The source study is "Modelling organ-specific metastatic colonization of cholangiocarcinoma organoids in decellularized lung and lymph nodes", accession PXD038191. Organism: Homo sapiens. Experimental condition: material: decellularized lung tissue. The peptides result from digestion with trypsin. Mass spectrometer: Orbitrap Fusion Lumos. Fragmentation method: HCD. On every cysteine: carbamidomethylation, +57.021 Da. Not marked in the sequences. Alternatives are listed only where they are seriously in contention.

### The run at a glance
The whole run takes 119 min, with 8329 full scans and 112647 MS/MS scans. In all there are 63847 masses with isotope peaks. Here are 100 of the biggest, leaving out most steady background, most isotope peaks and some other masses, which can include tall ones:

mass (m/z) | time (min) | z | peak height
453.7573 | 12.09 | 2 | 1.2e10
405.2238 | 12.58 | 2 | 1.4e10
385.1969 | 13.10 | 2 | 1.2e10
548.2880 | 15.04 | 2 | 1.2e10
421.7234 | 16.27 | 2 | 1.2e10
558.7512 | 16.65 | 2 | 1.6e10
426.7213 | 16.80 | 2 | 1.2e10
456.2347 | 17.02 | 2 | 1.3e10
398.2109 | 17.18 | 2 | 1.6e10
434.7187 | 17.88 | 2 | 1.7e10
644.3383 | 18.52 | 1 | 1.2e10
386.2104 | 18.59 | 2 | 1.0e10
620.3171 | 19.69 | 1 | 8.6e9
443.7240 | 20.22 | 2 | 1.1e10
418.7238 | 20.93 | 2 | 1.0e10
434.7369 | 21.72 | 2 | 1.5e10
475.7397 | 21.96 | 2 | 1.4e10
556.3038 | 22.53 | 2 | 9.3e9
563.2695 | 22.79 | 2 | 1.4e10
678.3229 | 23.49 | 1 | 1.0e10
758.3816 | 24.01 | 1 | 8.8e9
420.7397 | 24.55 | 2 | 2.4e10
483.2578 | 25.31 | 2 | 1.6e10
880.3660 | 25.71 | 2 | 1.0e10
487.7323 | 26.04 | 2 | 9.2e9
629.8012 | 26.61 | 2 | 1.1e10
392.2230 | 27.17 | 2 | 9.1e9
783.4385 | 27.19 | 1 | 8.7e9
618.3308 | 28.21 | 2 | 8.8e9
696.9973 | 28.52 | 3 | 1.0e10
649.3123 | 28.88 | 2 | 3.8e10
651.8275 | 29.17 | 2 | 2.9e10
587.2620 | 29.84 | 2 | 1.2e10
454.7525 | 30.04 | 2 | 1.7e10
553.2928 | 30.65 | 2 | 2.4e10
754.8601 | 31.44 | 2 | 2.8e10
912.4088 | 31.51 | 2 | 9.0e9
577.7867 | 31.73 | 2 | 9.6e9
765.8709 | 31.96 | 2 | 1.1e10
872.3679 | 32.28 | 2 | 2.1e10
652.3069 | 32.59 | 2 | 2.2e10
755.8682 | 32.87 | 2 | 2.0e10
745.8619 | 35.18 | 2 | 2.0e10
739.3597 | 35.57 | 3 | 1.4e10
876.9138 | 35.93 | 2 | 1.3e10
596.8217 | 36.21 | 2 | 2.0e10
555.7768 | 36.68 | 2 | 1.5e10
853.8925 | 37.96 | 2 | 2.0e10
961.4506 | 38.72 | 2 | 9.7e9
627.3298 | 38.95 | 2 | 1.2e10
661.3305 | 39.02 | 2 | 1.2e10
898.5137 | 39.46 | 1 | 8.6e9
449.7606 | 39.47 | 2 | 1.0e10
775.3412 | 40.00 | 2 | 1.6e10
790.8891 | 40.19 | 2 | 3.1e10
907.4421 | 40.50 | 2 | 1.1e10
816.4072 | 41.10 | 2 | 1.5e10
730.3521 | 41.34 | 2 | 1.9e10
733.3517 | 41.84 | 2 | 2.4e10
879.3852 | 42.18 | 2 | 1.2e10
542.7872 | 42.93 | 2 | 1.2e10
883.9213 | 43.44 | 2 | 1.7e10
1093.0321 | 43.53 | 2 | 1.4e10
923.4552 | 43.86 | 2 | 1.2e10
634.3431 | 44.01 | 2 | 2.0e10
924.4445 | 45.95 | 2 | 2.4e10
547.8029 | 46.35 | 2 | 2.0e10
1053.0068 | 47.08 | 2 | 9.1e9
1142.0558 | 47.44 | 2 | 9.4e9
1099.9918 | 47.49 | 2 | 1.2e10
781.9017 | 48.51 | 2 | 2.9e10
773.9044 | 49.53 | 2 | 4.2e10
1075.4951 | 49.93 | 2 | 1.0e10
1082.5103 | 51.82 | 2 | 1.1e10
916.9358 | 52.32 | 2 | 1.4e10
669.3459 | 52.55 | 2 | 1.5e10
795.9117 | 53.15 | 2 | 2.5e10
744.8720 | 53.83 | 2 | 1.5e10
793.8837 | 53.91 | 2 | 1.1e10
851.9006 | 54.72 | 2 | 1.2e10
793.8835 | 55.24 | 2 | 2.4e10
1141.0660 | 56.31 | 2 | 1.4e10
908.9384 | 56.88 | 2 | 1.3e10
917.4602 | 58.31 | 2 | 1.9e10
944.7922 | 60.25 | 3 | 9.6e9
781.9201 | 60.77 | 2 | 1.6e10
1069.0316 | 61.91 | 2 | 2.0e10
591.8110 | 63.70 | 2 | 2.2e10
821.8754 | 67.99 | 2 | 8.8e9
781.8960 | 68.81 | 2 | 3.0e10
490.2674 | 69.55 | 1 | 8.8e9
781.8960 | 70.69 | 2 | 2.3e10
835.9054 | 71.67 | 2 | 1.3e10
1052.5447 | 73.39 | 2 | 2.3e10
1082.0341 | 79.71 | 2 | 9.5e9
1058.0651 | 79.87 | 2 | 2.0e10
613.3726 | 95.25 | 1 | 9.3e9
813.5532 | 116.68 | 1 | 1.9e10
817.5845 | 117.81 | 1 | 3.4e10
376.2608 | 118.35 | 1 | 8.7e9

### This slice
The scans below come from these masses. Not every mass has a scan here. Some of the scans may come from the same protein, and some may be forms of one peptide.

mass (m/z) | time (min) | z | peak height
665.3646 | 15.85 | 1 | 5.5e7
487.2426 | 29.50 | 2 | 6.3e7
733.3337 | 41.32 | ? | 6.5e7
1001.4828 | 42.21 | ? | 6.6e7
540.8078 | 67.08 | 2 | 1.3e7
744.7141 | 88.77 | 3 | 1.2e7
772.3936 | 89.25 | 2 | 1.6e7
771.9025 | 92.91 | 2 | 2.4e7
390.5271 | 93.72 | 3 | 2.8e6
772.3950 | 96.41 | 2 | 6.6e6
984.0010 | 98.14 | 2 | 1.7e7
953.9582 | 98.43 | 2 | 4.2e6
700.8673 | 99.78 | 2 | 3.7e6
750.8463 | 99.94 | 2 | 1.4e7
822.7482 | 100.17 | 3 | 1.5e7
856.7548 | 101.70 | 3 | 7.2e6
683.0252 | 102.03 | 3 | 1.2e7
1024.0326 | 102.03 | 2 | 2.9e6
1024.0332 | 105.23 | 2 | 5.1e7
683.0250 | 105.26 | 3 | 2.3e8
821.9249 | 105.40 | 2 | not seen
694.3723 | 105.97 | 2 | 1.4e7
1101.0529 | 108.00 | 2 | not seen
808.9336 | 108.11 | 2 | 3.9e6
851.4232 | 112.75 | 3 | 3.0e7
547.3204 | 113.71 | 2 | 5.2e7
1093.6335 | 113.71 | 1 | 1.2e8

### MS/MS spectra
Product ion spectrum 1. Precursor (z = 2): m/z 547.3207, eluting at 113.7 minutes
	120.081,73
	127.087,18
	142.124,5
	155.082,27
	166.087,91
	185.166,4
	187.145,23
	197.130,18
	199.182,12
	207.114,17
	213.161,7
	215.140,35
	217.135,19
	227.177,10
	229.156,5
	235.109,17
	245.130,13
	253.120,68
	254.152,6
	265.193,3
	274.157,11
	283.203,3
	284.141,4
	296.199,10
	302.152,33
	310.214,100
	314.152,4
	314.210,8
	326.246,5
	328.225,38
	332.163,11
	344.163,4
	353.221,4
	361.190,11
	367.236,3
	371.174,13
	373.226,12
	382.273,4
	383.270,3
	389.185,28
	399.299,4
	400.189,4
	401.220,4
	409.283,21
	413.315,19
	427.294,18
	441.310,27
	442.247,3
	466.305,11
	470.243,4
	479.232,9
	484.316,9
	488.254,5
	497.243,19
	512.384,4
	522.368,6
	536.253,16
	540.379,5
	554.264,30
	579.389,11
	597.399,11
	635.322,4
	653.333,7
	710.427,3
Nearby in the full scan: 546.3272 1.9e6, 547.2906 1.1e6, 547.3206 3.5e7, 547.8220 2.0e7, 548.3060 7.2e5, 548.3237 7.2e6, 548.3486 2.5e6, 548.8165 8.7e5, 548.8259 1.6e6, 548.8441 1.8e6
Peak assignments: 166.09 is y1 +F, 253.12 is y2 +S, 400.19 is y3 +F, 497.24 is y4 +P, 554.26 is y5 +G, 653.33 is y6 +V, 215.14 is b2 +LT, 328.23 is b3 +I, 441.31 is b4 +I, 540.38 is b5 +V, 597.40 is b6 +G, 235.11 is y2-H2O, 479.23 is y4-H2O, 536.25 is y5-H2O, 635.32 is y6-H2O, 197.13 is b2-H2O, 310.21 is b3-H2O, 522.37 is b5-H2O, 579.39 is b6-H2O, 187.15 is a2, 413.32 is a4, 512.38 is a5, 127.09 is internal GP-CO, 155.08 is internal GP, 185.17 is internal IV-CO, 199.18 is internal II-CO, 213.16 is internal IV, 217.14 is internal PF-CO, 227.18 is internal II, 245.13 is internal PF, 254.15 is internal VGP, 302.15 is internal GPF, 314.15 is internal PFS-H2O, 326.25 is internal IIV, 332.16 is internal PFS, 367.24 is internal IVGP, 383.27 is internal IIVG, 389.19 is internal GPFS, 401.22 is internal VGPF, 427.29 is internal TIIV, 120.08 is Imm-F
Assignment: LTIIVGPFSF, high, 99%
Protein: EGF-containing fibulin-like extracellular matrix protein 1 (EFEMP1, Q12805)

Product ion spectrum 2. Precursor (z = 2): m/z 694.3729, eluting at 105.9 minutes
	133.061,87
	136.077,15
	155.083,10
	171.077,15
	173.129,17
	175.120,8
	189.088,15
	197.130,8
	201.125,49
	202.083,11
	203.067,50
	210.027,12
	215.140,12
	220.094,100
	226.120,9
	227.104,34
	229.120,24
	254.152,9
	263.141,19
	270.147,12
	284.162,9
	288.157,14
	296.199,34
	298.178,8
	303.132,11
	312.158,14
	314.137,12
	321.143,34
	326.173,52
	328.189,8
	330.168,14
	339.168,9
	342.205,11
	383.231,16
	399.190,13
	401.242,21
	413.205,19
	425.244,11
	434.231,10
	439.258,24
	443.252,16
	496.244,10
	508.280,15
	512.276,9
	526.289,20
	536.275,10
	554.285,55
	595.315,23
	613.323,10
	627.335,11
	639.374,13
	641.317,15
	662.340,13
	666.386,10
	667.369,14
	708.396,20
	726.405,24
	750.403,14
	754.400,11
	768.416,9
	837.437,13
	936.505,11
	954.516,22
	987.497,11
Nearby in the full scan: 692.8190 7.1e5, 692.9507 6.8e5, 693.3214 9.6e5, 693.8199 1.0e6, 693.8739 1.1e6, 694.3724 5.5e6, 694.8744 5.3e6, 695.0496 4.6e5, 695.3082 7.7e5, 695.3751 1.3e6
Peak assignments: 133.06 is y1 +N, 220.09 is y2 +S, 321.14 is y3 +T, 434.23 is y4 +L, 662.34 is y6 +LD, 987.50 is y9 +PEV, 201.13 is b2 +LS, 401.24 is b4 +LS, 627.34 is b6 +PE, 726.41 is b7 +V, 954.52 is b9 +LD, 202.08 is y2-H2O, 203.07 is y2-NH3, 303.13 is y3-H2O, 296.20 is b3-H2O, 383.23 is b4-H2O, 708.40 is b7-H2O, 936.51 is b9-H2O, 173.13 is a2, 171.08 is internal TS-H2O, 189.09 is internal TS, 197.13 is internal LT-H2O, 215.14 is internal LT, 227.10 is internal PE, 229.12 is internal EV, 270.15 is internal SLS-H2O, 288.16 is internal SLS, 298.18 is internal LSP, 312.16 is internal DLT-H2O, 314.14 is internal SPE, 326.17 is internal PEV, 328.19 is internal VLD, 330.17 is internal DLT, 342.21 is internal EVL, 413.21 is internal SPEV, 439.26 is internal PEVL, 443.25 is internal LDLT, 554.29 is internal PEVLD, 667.37 is internal PEVLDL
Assignment: LSLSPEVLDLTSN, high, 99%
Protein: Laminin subunit alpha-3 (LAMA3, Q16787)

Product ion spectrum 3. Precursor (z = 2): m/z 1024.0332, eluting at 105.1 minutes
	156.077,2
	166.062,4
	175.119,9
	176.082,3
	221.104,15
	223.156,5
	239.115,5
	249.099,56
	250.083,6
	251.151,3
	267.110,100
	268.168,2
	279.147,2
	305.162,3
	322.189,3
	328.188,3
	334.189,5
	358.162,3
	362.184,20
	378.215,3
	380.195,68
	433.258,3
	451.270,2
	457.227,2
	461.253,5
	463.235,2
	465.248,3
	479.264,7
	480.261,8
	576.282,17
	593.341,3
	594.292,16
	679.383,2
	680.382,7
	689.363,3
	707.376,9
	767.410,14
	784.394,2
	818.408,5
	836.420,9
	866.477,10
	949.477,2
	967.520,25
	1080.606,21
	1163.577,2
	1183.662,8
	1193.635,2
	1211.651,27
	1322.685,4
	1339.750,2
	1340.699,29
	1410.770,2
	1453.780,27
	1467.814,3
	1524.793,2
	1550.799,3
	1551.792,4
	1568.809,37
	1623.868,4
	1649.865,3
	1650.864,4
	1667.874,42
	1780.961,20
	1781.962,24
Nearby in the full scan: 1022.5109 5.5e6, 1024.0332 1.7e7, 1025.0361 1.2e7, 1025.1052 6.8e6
Peak assignments: 175.12 is y1 +R, 322.19 is y2 +F, 480.26 is y4 +GT, 593.34 is y5 +I, 680.38 is y6 +S, 767.41 is y7 +S, 866.48 is y8 +V, 967.52 is y9 +T, 1080.61 is y10 +L, 1211.65 is y11 +M, 1340.70 is y12 +E, 1453.78 is y13 +L, 1568.81 is y14 +D, 1667.87 is y15 +V, 1780.96 is y16 +I, 267.11 is b2 +EH, 380.20 is b3 +I, 479.26 is b4 +V, 594.29 is b5 +D, 707.38 is b6 +L, 836.42 is b7 +E, 305.16 is y2-NH3, 463.24 is y4-NH3, 1193.64 is y11-H2O, 1322.69 is y12-H2O, 1550.80 is y14-H2O, 1551.79 is y14-NH3, 1649.87 is y15-H2O, 1650.86 is y15-NH3, 249.10 is b2-H2O, 362.18 is b3-H2O, 461.25 is b4-H2O, 576.28 is b5-H2O, 689.36 is b6-H2O, 818.41 is b7-H2O, 1163.58 is b10-H2O, 239.12 is a2, 451.27 is a4, 679.38 is a6, 223.16 is internal HI-CO, 251.15 is internal HI, 328.19 is internal IVD, 358.16 is internal DLE, 465.25 is internal HIVD, 1781.96 is y16 13C
Assignment: EHIVDLEMLTVSSIGTFR, high, 99%
Protein: EGF-containing fibulin-like extracellular matrix protein 1 (EFEMP1, Q12805)

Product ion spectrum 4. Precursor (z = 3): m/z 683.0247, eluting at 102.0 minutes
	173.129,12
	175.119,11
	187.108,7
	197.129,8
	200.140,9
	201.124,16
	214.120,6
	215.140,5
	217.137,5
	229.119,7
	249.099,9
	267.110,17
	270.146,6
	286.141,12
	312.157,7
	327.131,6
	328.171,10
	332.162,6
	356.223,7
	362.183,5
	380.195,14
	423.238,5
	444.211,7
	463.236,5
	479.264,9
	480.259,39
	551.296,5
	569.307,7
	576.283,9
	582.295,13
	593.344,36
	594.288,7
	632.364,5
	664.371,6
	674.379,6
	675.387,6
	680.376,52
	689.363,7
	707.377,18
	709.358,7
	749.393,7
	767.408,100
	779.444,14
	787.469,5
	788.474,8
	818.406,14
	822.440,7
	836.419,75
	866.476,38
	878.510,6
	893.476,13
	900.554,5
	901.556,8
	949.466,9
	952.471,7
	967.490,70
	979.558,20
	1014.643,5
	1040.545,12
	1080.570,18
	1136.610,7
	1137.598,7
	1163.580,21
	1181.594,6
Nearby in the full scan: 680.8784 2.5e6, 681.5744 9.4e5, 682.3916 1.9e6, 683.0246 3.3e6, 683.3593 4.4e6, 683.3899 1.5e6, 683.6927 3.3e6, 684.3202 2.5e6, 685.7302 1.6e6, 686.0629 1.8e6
The same neutral mass as scan 3, in a different charge state, but 3 min earlier. The peaks in common include scan 3's b6, b7, y1, y4, y5, y6, y7 and y8.
Peak assignments: 175.12 is y1 +R, 423.24 is y3 +TF, 480.26 is y4 +G, 593.34 is y5 +I, 680.38 is y6 +S, 767.41 is y7 +S, 866.48 is y8 +V, 267.11 is b2 +EH, 380.20 is b3 +I, 479.26 is b4 +V, 594.29 is b5 +D, 707.38 is b6 +L, 836.42 is b7 +E, 1181.59 is b10 +MLT, 463.24 is y4-NH3, 749.39 is y7-H2O, 249.10 is b2-H2O, 362.18 is b3-H2O, 576.28 is b5-H2O, 689.36 is b6-H2O, 818.41 is b7-H2O, 1163.58 is b10-H2O, 582.30 is b10-H2O(2+), 173.13 is internal TV-CO, 187.11 is internal VS, 197.13 is internal LT-H2O, 201.12 is internal TV, 215.14 is internal LT, 229.12 is internal DL
Assignment: EHIVDLEMLTVSSIGTFR, high, 98%
Protein: EGF-containing fibulin-like extracellular matrix protein 1 (EFEMP1, Q12805)
Further peaks fit a co-eluting peptide: GGVLFAITDAFQK [z=2] - 214.12 is b3, 709.36 is y6, 822.44 is y7, 893.48 is y8, 1040.55 is y9

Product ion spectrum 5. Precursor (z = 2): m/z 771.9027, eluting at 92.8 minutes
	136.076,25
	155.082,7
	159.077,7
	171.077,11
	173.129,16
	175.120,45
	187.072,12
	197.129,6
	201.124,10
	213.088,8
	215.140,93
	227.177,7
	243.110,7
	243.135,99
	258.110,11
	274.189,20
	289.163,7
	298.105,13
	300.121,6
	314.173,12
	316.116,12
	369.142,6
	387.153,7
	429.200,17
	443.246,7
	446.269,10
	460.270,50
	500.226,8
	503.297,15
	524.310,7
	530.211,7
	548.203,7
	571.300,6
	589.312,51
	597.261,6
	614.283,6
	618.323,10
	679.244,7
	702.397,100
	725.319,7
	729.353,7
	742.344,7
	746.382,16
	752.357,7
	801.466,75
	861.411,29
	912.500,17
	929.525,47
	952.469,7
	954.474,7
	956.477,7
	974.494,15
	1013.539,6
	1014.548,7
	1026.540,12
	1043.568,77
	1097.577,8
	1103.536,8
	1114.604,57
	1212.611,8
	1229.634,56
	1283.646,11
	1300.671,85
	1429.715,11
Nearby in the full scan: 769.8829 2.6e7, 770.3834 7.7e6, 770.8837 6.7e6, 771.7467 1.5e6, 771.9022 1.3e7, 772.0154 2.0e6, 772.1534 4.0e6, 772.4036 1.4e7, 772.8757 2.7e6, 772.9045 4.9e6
Peak assignments: 175.12 is y1 +R, 274.19 is y2 +V, 460.27 is y3 +W, 589.31 is y4 +E, 702.40 is y5 +L, 801.47 is y6 +V, 929.53 is y7 +Q, 1043.57 is y8 +N, 1114.60 is y9 +A, 1229.63 is y10 +D, 1300.67 is y11 +A, 1429.72 is y12 +E, 243.14 is b2 +LE, 314.17 is b3 +A, 429.20 is b4 +D, 614.28 is b6 +AN, 742.34 is b7 +Q, 443.25 is y3-NH3, 571.30 is y4-H2O, 912.50 is y7-NH3, 1026.54 is y8-NH3, 1097.58 is y9-NH3, 1212.61 is y10-NH3, 1283.65 is y11-NH3, 597.26 is b6-NH3, 725.32 is b7-NH3, 215.14 is a2, 159.08 is internal AD-CO, 187.07 is internal AD, 243.11 is internal NQ, 258.11 is internal ADA, 298.11 is internal EAD-H2O, 316.12 is internal EAD, 387.15 is internal EADA
Assignment: LEADANQVLEWVR, high, 99%
Protein: Carbohydrate sulfotransferase 14 (CHST14, Q8NCH0)

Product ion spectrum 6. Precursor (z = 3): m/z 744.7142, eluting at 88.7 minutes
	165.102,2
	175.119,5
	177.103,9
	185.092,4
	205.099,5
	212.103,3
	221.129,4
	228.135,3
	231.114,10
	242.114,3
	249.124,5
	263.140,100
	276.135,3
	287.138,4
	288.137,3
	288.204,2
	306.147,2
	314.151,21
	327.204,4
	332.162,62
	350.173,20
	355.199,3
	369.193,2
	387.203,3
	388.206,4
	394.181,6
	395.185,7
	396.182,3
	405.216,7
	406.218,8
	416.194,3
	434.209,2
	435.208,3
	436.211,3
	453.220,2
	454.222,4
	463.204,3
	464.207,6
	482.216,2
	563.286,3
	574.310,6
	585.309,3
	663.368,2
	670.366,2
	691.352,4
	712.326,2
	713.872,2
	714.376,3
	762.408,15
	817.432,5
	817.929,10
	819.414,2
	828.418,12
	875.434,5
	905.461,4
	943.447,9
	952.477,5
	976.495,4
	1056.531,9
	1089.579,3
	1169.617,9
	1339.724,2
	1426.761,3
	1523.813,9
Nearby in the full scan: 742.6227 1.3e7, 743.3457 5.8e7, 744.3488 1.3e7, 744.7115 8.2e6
Peak assignments: 175.12 is y1 +R, 691.35 is y5, 828.42 is y6 +H, 943.45 is y7 +D, 1056.53 is y8 +L, 1169.62 is y9 +L, 585.31 is y9(2+), 1339.72 is y11 +GI, 670.37 is y11(2+), 1426.76 is y12 +S, 1523.81 is y13 +P, 762.41 is y13(2+), 205.10 is b2 +GF, 434.21 is b4 +QT, 817.43 is y14-H2O(2+), 817.93 is y14-NH3(2+), 416.19 is b4-H2O, 177.10 is a2, 242.11 is internal PSG, 355.20 is internal PSGI
Assignment: GFQTFQPSGILLDHQTWTR, fairly high, 95%
Protein: Laminin subunit alpha-3 (LAMA3, Q16787)

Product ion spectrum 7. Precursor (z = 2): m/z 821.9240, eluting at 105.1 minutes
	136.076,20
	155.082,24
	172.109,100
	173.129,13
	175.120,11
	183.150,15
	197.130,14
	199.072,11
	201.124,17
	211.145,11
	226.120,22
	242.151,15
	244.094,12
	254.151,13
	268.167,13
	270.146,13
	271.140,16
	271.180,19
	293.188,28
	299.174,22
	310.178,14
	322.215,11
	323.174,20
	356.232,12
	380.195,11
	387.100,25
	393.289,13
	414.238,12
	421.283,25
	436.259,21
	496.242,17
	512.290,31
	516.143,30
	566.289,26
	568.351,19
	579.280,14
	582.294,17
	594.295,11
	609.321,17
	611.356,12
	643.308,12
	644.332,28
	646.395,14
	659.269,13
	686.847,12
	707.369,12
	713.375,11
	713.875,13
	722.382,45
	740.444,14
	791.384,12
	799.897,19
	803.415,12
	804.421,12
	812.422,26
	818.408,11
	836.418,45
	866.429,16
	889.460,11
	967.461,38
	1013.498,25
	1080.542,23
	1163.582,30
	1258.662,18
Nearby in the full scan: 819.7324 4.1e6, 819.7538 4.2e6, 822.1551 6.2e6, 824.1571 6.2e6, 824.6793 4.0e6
Relative to scan 3, this peptide measures about 404.22 Da lighter. The peaks in common include that scan's b3, b5, b6 and b7.
Peak assignments: 380.20 is b3 +EHI, 594.30 is b5 +VD, 707.37 is b6 +L, 836.42 is b7 +E, 967.46 is b8 +M, 1080.54 is b9 +L, 818.41 is b7-H2O, 1163.58 is b10-H2O, 582.29 is b10-H2O(2+)
Assignment: EHIVDLEMLTVSSIG, medium, 80%; or something else, very low, 20%
Protein: EGF-containing fibulin-like extracellular matrix protein 1 (EFEMP1, Q12805), if the peptide is right

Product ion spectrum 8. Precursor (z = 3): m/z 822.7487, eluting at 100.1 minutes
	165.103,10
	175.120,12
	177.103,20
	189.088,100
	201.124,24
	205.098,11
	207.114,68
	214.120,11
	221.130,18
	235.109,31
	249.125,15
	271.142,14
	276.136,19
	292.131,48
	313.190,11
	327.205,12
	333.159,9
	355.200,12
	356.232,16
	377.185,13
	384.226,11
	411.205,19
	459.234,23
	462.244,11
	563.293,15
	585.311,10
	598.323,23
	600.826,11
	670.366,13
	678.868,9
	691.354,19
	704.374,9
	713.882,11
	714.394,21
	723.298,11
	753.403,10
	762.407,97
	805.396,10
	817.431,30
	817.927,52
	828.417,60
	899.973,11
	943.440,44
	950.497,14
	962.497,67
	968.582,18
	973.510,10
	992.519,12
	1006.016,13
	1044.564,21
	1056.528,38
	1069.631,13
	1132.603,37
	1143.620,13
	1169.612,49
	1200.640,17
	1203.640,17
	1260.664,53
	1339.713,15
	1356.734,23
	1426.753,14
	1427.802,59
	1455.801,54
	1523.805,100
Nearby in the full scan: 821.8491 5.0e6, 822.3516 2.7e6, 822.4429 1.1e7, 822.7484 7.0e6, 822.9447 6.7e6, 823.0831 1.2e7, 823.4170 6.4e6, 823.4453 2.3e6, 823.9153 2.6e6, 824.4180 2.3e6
Relative to scan 6, the neutral mass is about 234.10 Da heavier. Shared peaks include scan 6's y6, y8, y9, y9(2+), y11, y11(2+), y12 and y13(2+).
Peak assignments: 175.12 is y1 +R, 462.24 is y3 +WT, 563.29 is y4 +T, 691.35 is y5 +Q, 828.42 is y6 +H, 1056.53 is y8 +LD, 1169.61 is y9 +L, 585.31 is y9(2+), 1339.71 is y11 +GI, 670.37 is y11(2+), 1426.75 is y12 +S, 713.88 is y12(2+), 762.41 is y13(2+) +P, 899.97 is y15(2+) +FQ, 950.50 is y16(2+) +T, 235.11 is b2 +SF, 292.13 is b3 +G, 943.44 is b8, 1523.81 is b14, 753.40 is y13-H2O(2+), 817.43 is y14-H2O(2+), 817.93 is y14-NH3(2+), 1006.02 is y17-NH3(2+), 207.11 is a2, 177.10 is internal FG-CO, 205.10 is internal FG, 221.13 is internal TF-CO, 249.13 is internal TF, 276.14 is internal FQ, 333.16 is internal GFQ, 355.20 is internal PSGI, 377.19 is internal FQT
Assignment: SFGFQTFQPSGILLDHQTWTR, high, 99%
Protein: Laminin subunit alpha-3 (LAMA3, Q16787)

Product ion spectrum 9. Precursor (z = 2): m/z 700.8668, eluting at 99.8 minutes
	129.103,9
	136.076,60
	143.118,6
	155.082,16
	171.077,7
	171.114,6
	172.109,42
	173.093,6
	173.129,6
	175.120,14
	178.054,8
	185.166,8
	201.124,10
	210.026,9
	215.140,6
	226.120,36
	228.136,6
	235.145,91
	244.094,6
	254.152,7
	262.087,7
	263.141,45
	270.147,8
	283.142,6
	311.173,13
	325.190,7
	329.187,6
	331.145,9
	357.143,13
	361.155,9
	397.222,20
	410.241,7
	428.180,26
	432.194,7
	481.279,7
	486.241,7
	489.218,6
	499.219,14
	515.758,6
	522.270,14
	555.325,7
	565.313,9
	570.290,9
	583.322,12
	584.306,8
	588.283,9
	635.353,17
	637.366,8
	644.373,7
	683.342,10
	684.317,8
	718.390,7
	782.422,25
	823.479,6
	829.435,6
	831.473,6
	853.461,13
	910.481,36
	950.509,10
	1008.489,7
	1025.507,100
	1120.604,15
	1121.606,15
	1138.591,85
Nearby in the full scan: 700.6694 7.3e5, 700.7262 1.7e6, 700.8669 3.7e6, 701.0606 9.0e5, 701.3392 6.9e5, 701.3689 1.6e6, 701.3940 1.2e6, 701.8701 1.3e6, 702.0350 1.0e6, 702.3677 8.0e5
Peak assignments: 175.12 is y1 +R, 522.27 is y4 +AFE, 635.35 is y5 +L, 782.42 is y6 +F, 853.46 is y7 +A, 910.48 is y8 +G, 1025.51 is y9 +N[+0.9840], 1138.59 is y10 +L, 263.14 is b2 +YV, 950.51 is b9, 1008.49 is y9-NH3, 235.15 is a2, 244.09 is internal N[+0.9840]GA, 136.08 is Imm-Y
Assignment: YVLN[+0.9840]GAFLAFER, high, 99%
Protein: Lactosylceramide 4-alpha-galactosyltransferase (A4GALT, Q9NPC4)

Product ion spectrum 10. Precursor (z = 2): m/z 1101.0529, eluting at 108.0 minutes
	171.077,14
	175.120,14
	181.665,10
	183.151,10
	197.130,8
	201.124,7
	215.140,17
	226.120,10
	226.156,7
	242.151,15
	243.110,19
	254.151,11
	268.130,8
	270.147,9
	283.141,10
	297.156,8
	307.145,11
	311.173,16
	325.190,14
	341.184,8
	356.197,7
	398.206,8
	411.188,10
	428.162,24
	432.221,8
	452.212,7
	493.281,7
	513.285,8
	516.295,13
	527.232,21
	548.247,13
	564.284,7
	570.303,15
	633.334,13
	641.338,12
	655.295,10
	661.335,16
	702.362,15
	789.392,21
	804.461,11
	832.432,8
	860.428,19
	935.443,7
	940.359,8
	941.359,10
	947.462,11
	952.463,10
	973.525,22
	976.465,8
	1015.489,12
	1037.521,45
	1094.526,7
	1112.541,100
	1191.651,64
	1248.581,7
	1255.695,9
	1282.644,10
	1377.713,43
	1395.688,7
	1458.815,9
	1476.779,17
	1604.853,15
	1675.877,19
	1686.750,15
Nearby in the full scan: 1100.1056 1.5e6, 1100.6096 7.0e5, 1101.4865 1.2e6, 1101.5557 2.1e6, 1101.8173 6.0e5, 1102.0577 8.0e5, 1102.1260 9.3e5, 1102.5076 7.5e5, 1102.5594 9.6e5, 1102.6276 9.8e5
Peak assignments: 452.21 is y4, 702.36 is y6 +HL, 1015.49 is y9 +PTD, 1112.54 is y10 +P, 1282.64 is y12 +GL, 243.11 is b3 +GGQ, 356.20 is b4 +L, 976.47 is b10, 1094.53 is y10-H2O, 1377.71 is y13-H2O, 411.19 is internal PPTD, 548.25 is internal PPTDH, 564.28 is internal PTDHL, 661.34 is internal PPTDHL
Assignment: GGQLSFTDLGLPPTDHLQASF, fairly high, 90%
Protein: Laminin subunit alpha-3 (LAMA3, Q16787)

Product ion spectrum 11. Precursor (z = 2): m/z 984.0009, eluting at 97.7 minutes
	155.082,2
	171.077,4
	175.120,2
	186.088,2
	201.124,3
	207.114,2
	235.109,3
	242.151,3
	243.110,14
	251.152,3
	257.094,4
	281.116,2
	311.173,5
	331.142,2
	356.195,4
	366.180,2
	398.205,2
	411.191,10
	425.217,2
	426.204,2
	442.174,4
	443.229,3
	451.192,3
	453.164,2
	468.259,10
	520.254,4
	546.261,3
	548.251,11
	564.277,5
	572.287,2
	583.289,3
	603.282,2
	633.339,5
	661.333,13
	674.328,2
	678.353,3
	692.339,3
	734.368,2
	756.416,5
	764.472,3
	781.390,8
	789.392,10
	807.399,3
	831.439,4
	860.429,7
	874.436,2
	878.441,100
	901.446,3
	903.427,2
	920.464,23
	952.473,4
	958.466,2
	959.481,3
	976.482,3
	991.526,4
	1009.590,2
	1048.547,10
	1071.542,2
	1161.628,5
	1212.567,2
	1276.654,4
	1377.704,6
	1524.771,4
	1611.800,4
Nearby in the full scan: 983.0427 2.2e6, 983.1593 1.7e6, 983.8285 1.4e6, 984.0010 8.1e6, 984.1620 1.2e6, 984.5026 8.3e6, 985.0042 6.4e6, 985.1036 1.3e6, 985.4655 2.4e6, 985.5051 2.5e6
Relative to scan 10, the neutral mass is about 234.10 Da lighter. Shared peaks include scan 10's b3, b4 and b10. Moved by the same mass: that scan's y6 to 468.26 (y4 here), y9 to 781.39 (y7 here), y10 to 878.44 (y8 here), y12 to 1048.55 (y10 here).
Peak assignments: 468.26 is y4, 583.29 is y5 +D, 781.39 is y7 +PT, 878.44 is y8 +P, 991.53 is y9 +L, 1048.55 is y10 +G, 1161.63 is y11 +L, 1276.65 is y12 +D, 1377.70 is y13 +T, 1524.77 is y14 +F, 1611.80 is y15 +S, 243.11 is b3 +GGQ, 356.20 is b4 +L, 443.23 is b5 +S, 976.48 is b10, 860.43 is y8-H2O, 425.22 is b5-H2O, 426.20 is b5-NH3, 572.29 is b6-H2O, 674.33 is b7-NH3, 901.45 is b9-H2O, 958.47 is b10-H2O, 1071.54 is b11-H2O, 186.09 is internal GQ, 201.12 is internal LS, 207.11 is internal SF-CO, 235.11 is internal SF, 242.15 is internal QL, 251.15 is internal HL, 366.18 is internal DHL, 411.19 is internal PPTD, 548.25 is internal PPTDH, 564.28 is internal PTDHL, 661.33 is internal PPTDHL, 692.34 is internal PTDHLQ
Assignment: GGQLSFTDLGLPPTDHLQA, high, 99%
Protein: Laminin subunit alpha-3 (LAMA3, Q16787)

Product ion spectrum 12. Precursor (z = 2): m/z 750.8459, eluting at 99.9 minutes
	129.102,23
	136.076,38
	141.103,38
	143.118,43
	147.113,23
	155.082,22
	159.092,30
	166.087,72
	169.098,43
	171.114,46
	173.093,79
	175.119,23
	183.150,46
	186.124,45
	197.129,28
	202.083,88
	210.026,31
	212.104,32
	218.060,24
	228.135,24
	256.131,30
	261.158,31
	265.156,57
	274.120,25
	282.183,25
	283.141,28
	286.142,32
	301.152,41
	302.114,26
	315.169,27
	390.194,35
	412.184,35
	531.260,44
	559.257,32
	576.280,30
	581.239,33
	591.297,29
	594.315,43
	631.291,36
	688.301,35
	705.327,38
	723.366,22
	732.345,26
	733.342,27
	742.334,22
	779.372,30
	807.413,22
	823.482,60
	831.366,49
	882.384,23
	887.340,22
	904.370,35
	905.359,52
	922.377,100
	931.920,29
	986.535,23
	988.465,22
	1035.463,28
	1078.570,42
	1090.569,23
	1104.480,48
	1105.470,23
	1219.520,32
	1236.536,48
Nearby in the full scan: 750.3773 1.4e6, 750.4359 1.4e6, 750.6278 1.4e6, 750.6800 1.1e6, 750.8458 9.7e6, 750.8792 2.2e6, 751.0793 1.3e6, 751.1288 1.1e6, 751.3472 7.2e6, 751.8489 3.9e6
Peak assignments: 166.09 is y1 +F, 265.16 is y2 +V, 171.11 is b2 +LG, 228.14 is b3 +G, 315.17 is b4 +S, 576.28 is b6 +NF, 705.33 is b7 +E, 922.38 is b9 +GC, 1035.46 is b10 +I, 1236.54 is b12 +SN, 412.18 is b5-NH3, 559.26 is b6-NH3, 688.30 is b7-NH3, 904.37 is b9-H2O, 1104.48 is b11-H2O, 1105.47 is b11-NH3, 1219.52 is b12-NH3, 143.12 is a2, 742.33 is parent-NH3(2+), 202.08 is internal GGS, 283.14 is internal SNV-H2O, 301.15 is internal SNV
Assignment: LGGSNFEGCISNVF, high, 99%
Protein: Laminin subunit alpha-3 (LAMA3, Q16787)

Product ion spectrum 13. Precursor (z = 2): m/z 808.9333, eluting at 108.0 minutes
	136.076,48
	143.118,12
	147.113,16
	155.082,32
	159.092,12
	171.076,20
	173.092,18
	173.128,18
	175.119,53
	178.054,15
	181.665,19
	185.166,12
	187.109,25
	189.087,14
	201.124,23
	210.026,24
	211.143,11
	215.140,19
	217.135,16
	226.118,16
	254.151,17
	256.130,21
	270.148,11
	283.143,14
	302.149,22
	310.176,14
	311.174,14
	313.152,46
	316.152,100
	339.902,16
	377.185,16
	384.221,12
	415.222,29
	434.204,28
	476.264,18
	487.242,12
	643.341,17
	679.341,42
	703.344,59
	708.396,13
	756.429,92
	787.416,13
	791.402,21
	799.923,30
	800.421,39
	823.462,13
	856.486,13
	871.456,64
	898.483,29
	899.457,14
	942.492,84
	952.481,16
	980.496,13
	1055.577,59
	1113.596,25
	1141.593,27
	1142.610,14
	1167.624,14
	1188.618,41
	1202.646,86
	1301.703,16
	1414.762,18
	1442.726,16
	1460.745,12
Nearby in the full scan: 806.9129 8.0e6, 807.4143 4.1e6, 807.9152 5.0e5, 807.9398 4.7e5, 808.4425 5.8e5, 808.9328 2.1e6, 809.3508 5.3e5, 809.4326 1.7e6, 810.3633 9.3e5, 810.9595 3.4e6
Peak assignments: 487.24 is y4, 643.34 is y5 +R, 756.43 is y6 +L, 871.46 is y7 +D, 942.49 is y8 +A, 1055.58 is y9 +L, 1202.65 is y10 +F, 316.15 is b3 +SDL, 415.22 is b4 +V, 1113.60 is b10-NH3, 799.92 is parent-H2O(2+), 800.42 is parent-NH3(2+)
Assignment: SDLVFLADLRPEEI, high, 99%
Protein: Carbohydrate sulfotransferase 14 (CHST14, Q8NCH0)

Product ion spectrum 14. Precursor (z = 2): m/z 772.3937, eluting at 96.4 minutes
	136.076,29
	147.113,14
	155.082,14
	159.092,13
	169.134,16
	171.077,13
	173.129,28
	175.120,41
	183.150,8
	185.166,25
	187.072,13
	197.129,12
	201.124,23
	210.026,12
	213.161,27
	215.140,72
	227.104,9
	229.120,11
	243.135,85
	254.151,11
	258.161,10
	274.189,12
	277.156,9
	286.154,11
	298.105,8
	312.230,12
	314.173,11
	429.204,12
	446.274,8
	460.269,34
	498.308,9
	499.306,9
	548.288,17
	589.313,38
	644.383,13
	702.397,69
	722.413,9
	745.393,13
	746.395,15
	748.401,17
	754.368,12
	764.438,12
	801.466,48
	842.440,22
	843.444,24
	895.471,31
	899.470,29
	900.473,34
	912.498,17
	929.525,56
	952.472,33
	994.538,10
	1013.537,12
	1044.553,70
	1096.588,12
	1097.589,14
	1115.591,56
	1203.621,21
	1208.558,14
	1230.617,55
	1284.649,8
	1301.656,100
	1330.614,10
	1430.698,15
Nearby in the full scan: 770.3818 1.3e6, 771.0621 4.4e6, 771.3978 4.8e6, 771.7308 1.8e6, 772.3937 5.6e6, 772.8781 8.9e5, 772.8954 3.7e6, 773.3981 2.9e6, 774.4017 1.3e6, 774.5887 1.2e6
Relative to scan 5, this peptide measures about 0.98 Da heavier. The peaks in common include that scan's b4, y1, y2, y3, y4, y5, y6 and y7. Moved by the same mass: that scan's y8 to 1044.55, y9 to 1115.59, y10 to 1230.62, y11 to 1301.66, y12 to 1430.70.
Peak assignments: 175.12 is y1 +R, 274.19 is y2 +V, 460.27 is y3 +W, 589.31 is y4 +E, 702.40 is y5 +L, 801.47 is y6 +V, 929.53 is y7 +Q, 1044.55 is y8 +N[+0.9840], 1115.59 is y9 +A, 1230.62 is y10 +D, 1301.66 is y11 +A, 1430.70 is y12 +E, 243.14 is b2 +LE, 314.17 is b3 +A, 429.20 is b4 +D, 912.50 is y7-NH3, 1097.59 is y9-H2O, 215.14 is a2, 185.17 is internal VL-CO, 187.07 is internal AD, 213.16 is internal VL, 258.16 is internal WV-CO, 286.15 is internal WV, 159.09 is Imm-W
Assignment: LEADAN[+0.9840]QVLEWVR, high, 99%
Protein: Carbohydrate sulfotransferase 14 (CHST14, Q8NCH0)

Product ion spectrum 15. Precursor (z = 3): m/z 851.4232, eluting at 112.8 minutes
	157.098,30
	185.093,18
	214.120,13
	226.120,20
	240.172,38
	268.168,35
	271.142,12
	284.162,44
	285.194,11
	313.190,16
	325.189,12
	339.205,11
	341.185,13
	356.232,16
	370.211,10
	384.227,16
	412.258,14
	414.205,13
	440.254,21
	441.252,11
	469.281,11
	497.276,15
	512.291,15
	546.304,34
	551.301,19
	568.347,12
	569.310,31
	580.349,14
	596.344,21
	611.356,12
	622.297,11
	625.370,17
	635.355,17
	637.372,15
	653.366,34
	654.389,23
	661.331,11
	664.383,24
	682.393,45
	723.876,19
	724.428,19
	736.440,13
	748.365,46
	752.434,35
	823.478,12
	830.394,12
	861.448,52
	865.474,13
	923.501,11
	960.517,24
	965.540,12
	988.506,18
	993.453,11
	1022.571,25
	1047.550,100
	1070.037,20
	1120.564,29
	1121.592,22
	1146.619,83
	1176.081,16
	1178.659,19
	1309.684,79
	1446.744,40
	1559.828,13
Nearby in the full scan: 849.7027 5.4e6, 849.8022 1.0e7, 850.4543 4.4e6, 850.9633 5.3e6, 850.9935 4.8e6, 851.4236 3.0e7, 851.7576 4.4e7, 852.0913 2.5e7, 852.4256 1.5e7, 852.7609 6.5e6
Peak assignments: 546.30 is y5, 661.33 is y6 +D, 748.37 is y7 +S, 861.45 is y8 +I, 960.52 is y9 +V, 1047.55 is y10 +S, 1146.62 is y11 +V, 1309.68 is y12 +Y, 1446.74 is y13 +H, 723.88 is y13(2+), 1559.83 is y14 +L, 865.47 is y16(2+) +GL, 988.51 is y18(2+) +MD, 1070.04 is y19(2+) +Y, 1120.56 is y20(2+) +T, 185.09 is b2 +SP, 414.21 is b4 +QT, 622.30 is b11(2+), 1176.08 is y21-NH3(2+), 157.10 is a2, 226.12 is internal PQ
Assignment: SPQTYMDGLLHYVSVISDNSGLR, high, 99%
Protein: Laminin subunit alpha-3 (LAMA3, Q16787)

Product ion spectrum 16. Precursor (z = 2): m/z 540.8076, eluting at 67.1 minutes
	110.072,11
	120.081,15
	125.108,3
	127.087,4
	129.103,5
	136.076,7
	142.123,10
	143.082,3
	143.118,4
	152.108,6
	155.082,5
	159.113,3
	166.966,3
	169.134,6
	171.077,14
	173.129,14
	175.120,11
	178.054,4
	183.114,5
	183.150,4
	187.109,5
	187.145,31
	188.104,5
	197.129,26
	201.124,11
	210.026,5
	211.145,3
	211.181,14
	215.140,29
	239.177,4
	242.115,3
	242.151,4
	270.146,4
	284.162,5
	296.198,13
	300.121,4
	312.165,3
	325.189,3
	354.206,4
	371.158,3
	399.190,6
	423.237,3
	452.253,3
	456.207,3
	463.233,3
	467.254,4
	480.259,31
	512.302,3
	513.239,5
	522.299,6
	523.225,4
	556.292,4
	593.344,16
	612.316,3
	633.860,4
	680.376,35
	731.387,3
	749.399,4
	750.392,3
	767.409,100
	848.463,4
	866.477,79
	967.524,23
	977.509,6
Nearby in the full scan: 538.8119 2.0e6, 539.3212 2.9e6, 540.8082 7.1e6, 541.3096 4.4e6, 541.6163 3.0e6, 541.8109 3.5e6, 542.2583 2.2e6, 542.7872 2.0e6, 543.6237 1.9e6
Against scan 3, the neutral mass is about 966.45 Da lighter. Recurring here: that scan's y1, y4, y5, y6, y7, y8 and y9.
Peak assignments: 175.12 is y1 +R, 423.24 is y3 +TF, 480.26 is y4 +G, 593.34 is y5 +I, 680.38 is y6 +S, 767.41 is y7 +S, 866.48 is y8 +V, 967.52 is y9 +T, 215.14 is b2 +LT, 463.23 is y4-NH3, 749.40 is y7-H2O, 848.46 is y8-H2O, 197.13 is b2-H2O, 296.20 is b3-H2O, 187.15 is a2, 159.11 is internal VS-CO, 173.13 is internal TV-CO, 183.11 is internal TV-H2O, 187.11 is internal VS, 201.12 is internal TV, 120.08 is Imm-F
Assignment: LTVSSIGTFR, high, 99%
Protein: EGF-containing fibulin-like extracellular matrix protein 1 (EFEMP1, Q12805)

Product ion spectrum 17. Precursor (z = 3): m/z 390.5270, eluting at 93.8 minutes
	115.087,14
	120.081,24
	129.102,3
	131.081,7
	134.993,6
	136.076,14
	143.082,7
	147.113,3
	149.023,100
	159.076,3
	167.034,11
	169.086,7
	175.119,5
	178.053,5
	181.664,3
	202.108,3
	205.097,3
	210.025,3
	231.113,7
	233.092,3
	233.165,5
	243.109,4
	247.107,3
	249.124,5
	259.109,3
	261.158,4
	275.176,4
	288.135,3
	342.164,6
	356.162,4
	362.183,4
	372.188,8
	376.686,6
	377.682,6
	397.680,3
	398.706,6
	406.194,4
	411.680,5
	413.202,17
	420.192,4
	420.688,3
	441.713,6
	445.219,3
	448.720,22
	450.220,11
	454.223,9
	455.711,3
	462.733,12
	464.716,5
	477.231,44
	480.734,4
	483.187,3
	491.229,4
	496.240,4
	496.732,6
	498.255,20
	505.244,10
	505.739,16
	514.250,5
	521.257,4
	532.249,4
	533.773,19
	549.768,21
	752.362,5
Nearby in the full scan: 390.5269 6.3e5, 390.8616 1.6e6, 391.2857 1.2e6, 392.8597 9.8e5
Peak assignments: none
Assignment: no confident match

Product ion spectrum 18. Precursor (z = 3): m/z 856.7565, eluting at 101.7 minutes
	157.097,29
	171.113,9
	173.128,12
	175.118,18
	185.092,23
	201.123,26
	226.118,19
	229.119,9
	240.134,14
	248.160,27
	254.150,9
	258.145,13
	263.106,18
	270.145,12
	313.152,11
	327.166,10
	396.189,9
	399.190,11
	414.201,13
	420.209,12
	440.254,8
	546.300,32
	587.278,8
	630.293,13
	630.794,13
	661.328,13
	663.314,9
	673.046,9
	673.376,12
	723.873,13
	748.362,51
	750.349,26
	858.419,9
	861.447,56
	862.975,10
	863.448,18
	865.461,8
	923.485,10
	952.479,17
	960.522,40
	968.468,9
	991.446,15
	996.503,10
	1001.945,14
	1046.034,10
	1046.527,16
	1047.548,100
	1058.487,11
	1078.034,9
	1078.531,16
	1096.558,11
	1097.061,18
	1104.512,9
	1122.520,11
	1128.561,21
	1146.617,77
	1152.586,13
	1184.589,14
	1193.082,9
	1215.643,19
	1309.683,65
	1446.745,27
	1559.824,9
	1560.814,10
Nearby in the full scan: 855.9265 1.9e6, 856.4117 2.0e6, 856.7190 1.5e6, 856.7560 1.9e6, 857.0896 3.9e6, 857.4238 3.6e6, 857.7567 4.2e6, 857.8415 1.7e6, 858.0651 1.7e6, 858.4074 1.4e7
Relative to scan 15, the neutral mass is about 16.00 Da heavier. Shared peaks include scan 15's y9, y10, y11, y12, y13, y13(2+), y14 and y16(2+). Shifted by that mass, divided by the ion's charge: scan 15's b11(2+) to 630.29, y18(2+) to 996.50, y19(2+) to 1078.03, y20(2+) to 1128.56.
Peak assignments: 175.12 is y1 +R, 546.30 is y5, 661.33 is y6 +D, 748.36 is y7 +S, 861.45 is y8 +I, 960.52 is y9 +V, 1047.55 is y10 +S, 1146.62 is y11 +V, 1309.68 is y12 +Y, 1446.75 is y13 +H, 723.87 is y13(2+), 1559.82 is y14 +L, 865.46 is y16(2+) +GL, 996.50 is y18(2+) +M[+15.9949]D, 1078.03 is y19(2+) +Y, 1128.56 is y20(2+) +T, 185.09 is b2 +SP, 313.15 is b3 +Q, 414.20 is b4 +T, 1122.52 is b10, 630.29 is b11(2+) +H, 1046.03 is y19-CH4SO(2+), 1096.56 is y20-CH4SO(2+), 396.19 is b4-H2O, 1104.51 is b10-H2O, 157.10 is a2, 171.11 is internal GL, 173.13 is internal IS-CO, 201.12 is internal IS, 226.12 is internal PQ, 240.13 is internal SGL-H2O, 258.15 is internal SGL, 327.17 is internal PQT, 630.79 is b11(2+) 13C, 1046.53 is y19-CH4SO(2+) 13C, 1078.53 is y19(2+) 13C, 1097.06 is y20-CH4SO(2+) 13C, 1560.81 is y14 13C
Assignment: SPQTYM[+15.9949]DGLLHYVSVISDNSGLR, high, 99%
Protein: Laminin subunit alpha-3 (LAMA3, Q16787)

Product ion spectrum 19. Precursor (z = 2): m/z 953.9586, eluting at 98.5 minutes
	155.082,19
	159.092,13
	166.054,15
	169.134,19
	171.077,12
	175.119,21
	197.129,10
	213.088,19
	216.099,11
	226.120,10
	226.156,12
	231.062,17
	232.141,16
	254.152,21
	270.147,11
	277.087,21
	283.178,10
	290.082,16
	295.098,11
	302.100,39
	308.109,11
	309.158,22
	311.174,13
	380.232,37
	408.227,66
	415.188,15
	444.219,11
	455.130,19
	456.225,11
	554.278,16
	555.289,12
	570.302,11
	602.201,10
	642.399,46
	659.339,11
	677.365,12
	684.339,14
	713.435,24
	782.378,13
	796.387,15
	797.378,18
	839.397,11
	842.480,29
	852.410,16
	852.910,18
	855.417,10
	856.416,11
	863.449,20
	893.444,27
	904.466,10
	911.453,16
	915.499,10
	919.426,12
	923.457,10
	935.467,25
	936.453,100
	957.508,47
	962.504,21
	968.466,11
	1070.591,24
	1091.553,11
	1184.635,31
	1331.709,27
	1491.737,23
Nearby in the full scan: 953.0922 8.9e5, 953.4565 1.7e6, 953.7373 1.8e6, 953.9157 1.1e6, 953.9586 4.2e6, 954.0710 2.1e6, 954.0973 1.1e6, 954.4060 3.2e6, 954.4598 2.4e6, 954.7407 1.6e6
Peak assignments: 175.12 is y1 +R, 642.40 is y6, 713.44 is y7 +A, 842.48 is y8 +E, 957.51 is y9 +D, 1070.59 is y10 +I, 1184.64 is y11 +N, 1331.71 is y12 +F, 1491.74 is y13 +C, 231.06 is b2 +DD, 302.10 is b3 +A, 415.19 is b4 +L, 226.12 is internal APG
Assignment: DDALCFNIDEAPGTVLR at M+1, high, 99%
Protein: Inter-alpha-trypsin inhibitor heavy chain H3 (ITIH3, Q06033)

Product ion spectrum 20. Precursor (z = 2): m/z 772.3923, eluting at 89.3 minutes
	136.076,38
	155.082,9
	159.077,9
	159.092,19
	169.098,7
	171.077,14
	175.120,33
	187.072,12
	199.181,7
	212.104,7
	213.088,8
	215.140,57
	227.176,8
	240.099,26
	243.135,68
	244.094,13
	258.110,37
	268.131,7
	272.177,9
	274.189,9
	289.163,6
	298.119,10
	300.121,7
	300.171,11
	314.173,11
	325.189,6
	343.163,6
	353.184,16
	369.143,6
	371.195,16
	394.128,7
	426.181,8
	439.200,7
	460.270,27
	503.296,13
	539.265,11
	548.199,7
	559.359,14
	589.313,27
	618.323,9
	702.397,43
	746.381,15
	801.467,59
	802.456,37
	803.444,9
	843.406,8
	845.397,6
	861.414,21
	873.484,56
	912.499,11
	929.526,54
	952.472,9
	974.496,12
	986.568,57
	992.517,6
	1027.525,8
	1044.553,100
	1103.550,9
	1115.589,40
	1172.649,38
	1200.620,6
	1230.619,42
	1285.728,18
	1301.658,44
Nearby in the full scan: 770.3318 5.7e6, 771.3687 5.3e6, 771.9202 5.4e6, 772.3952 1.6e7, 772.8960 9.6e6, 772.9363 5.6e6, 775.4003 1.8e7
The same precursor as scan 14, but 7 min earlier. Recurring here: that scan's y4, y5, y6, y7, y8, y9, y10 and y11.
Peak assignments: 175.12 is y1 +R, 274.19 is y2 +V, 460.27 is y3 +W, 589.31 is y4 +E, 702.40 is y5 +L, 801.47 is y6 +V, 929.53 is y7 +Q, 1044.55 is y8 +N[+0.9840], 1115.59 is y9 +A, 1230.62 is y10 +D, 1301.66 is y11 +A, 243.14 is b2 +LE, 314.17 is b3 +A, 912.50 is y7-NH3, 1027.53 is y8-NH3, 215.14 is a2, 159.08 is internal AD-CO, 187.07 is internal AD, 244.09 is internal N[+0.9840]Q, 258.11 is internal ADA, 343.16 is internal N[+0.9840]QV, 159.09 is Imm-W
Assignment: LEADAN[+0.9840]QVLEWVR, high, 99%
Protein: Carbohydrate sulfotransferase 14 (CHST14, Q8NCH0)

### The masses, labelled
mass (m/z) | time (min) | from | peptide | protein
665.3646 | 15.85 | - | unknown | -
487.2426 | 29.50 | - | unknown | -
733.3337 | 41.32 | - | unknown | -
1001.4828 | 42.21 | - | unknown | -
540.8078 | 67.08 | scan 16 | LTVSSIGTFR | EFEMP1
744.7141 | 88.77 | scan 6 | GFQTFQPSGILLDHQTWTR | LAMA3
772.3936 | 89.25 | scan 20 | LEADAN[+0.9840]QVLEWVR | CHST14
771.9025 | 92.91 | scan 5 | LEADANQVLEWVR | CHST14
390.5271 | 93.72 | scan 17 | unknown | -
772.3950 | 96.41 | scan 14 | LEADAN[+0.9840]QVLEWVR | CHST14
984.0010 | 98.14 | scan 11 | GGQLSFTDLGLPPTDHLQA | LAMA3
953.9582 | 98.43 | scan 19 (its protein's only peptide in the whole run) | DDALCFNIDEAPGTVLR at M+1 | ITIH3 (rests on one peptide)
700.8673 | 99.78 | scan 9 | YVLN[+0.9840]GAFLAFER | A4GALT
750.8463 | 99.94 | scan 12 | LGGSNFEGCISNVF | LAMA3
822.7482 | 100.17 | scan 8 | SFGFQTFQPSGILLDHQTWTR | LAMA3
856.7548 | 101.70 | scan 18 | SPQTYM[+15.9949]DGLLHYVSVISDNSGLR | LAMA3
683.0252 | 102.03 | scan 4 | EHIVDLEMLTVSSIGTFR | EFEMP1
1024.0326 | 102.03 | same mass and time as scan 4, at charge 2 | EHIVDLEMLTVSSIGTFR | EFEMP1
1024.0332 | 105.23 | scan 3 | EHIVDLEMLTVSSIGTFR | EFEMP1
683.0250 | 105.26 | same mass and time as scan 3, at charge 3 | EHIVDLEMLTVSSIGTFR | EFEMP1
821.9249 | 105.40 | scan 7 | EHIVDLEMLTVSSIG (uncertain) | EFEMP1, if the peptide is right
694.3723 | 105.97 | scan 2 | LSLSPEVLDLTSN | LAMA3
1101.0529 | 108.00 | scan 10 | GGQLSFTDLGLPPTDHLQASF | LAMA3
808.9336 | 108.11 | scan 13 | SDLVFLADLRPEEI | CHST14
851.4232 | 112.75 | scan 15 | SPQTYMDGLLHYVSVISDNSGLR | LAMA3
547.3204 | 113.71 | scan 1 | LTIIVGPFSF | EFEMP1
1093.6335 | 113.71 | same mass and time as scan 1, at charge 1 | LTIIVGPFSF | EFEMP1

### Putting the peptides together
- Scans 1, 3, 4 and 16: 3 peptides of EGF-containing fibulin-like extracellular matrix protein 1 (EFEMP1, Q12805). These scans cover residues 460-477 and 484-493 of its 493 residues. Scan 7 may belong here too.
- Scans 2, 6, 8, 10, 11, 12, 15 and 18: 7 peptides of Laminin subunit alpha-3 (LAMA3, Q16787). These scans cover residues 2775-2814, 2839-2861, 2887-2900 and 2904-2916 of its 3333 residues.
- Scans 5, 13, 14 and 20: 2 peptides of Carbohydrate sulfotransferase 14 (CHST14, Q8NCH0). These scans cover residues 186-199 and 302-314 of its 376 residues.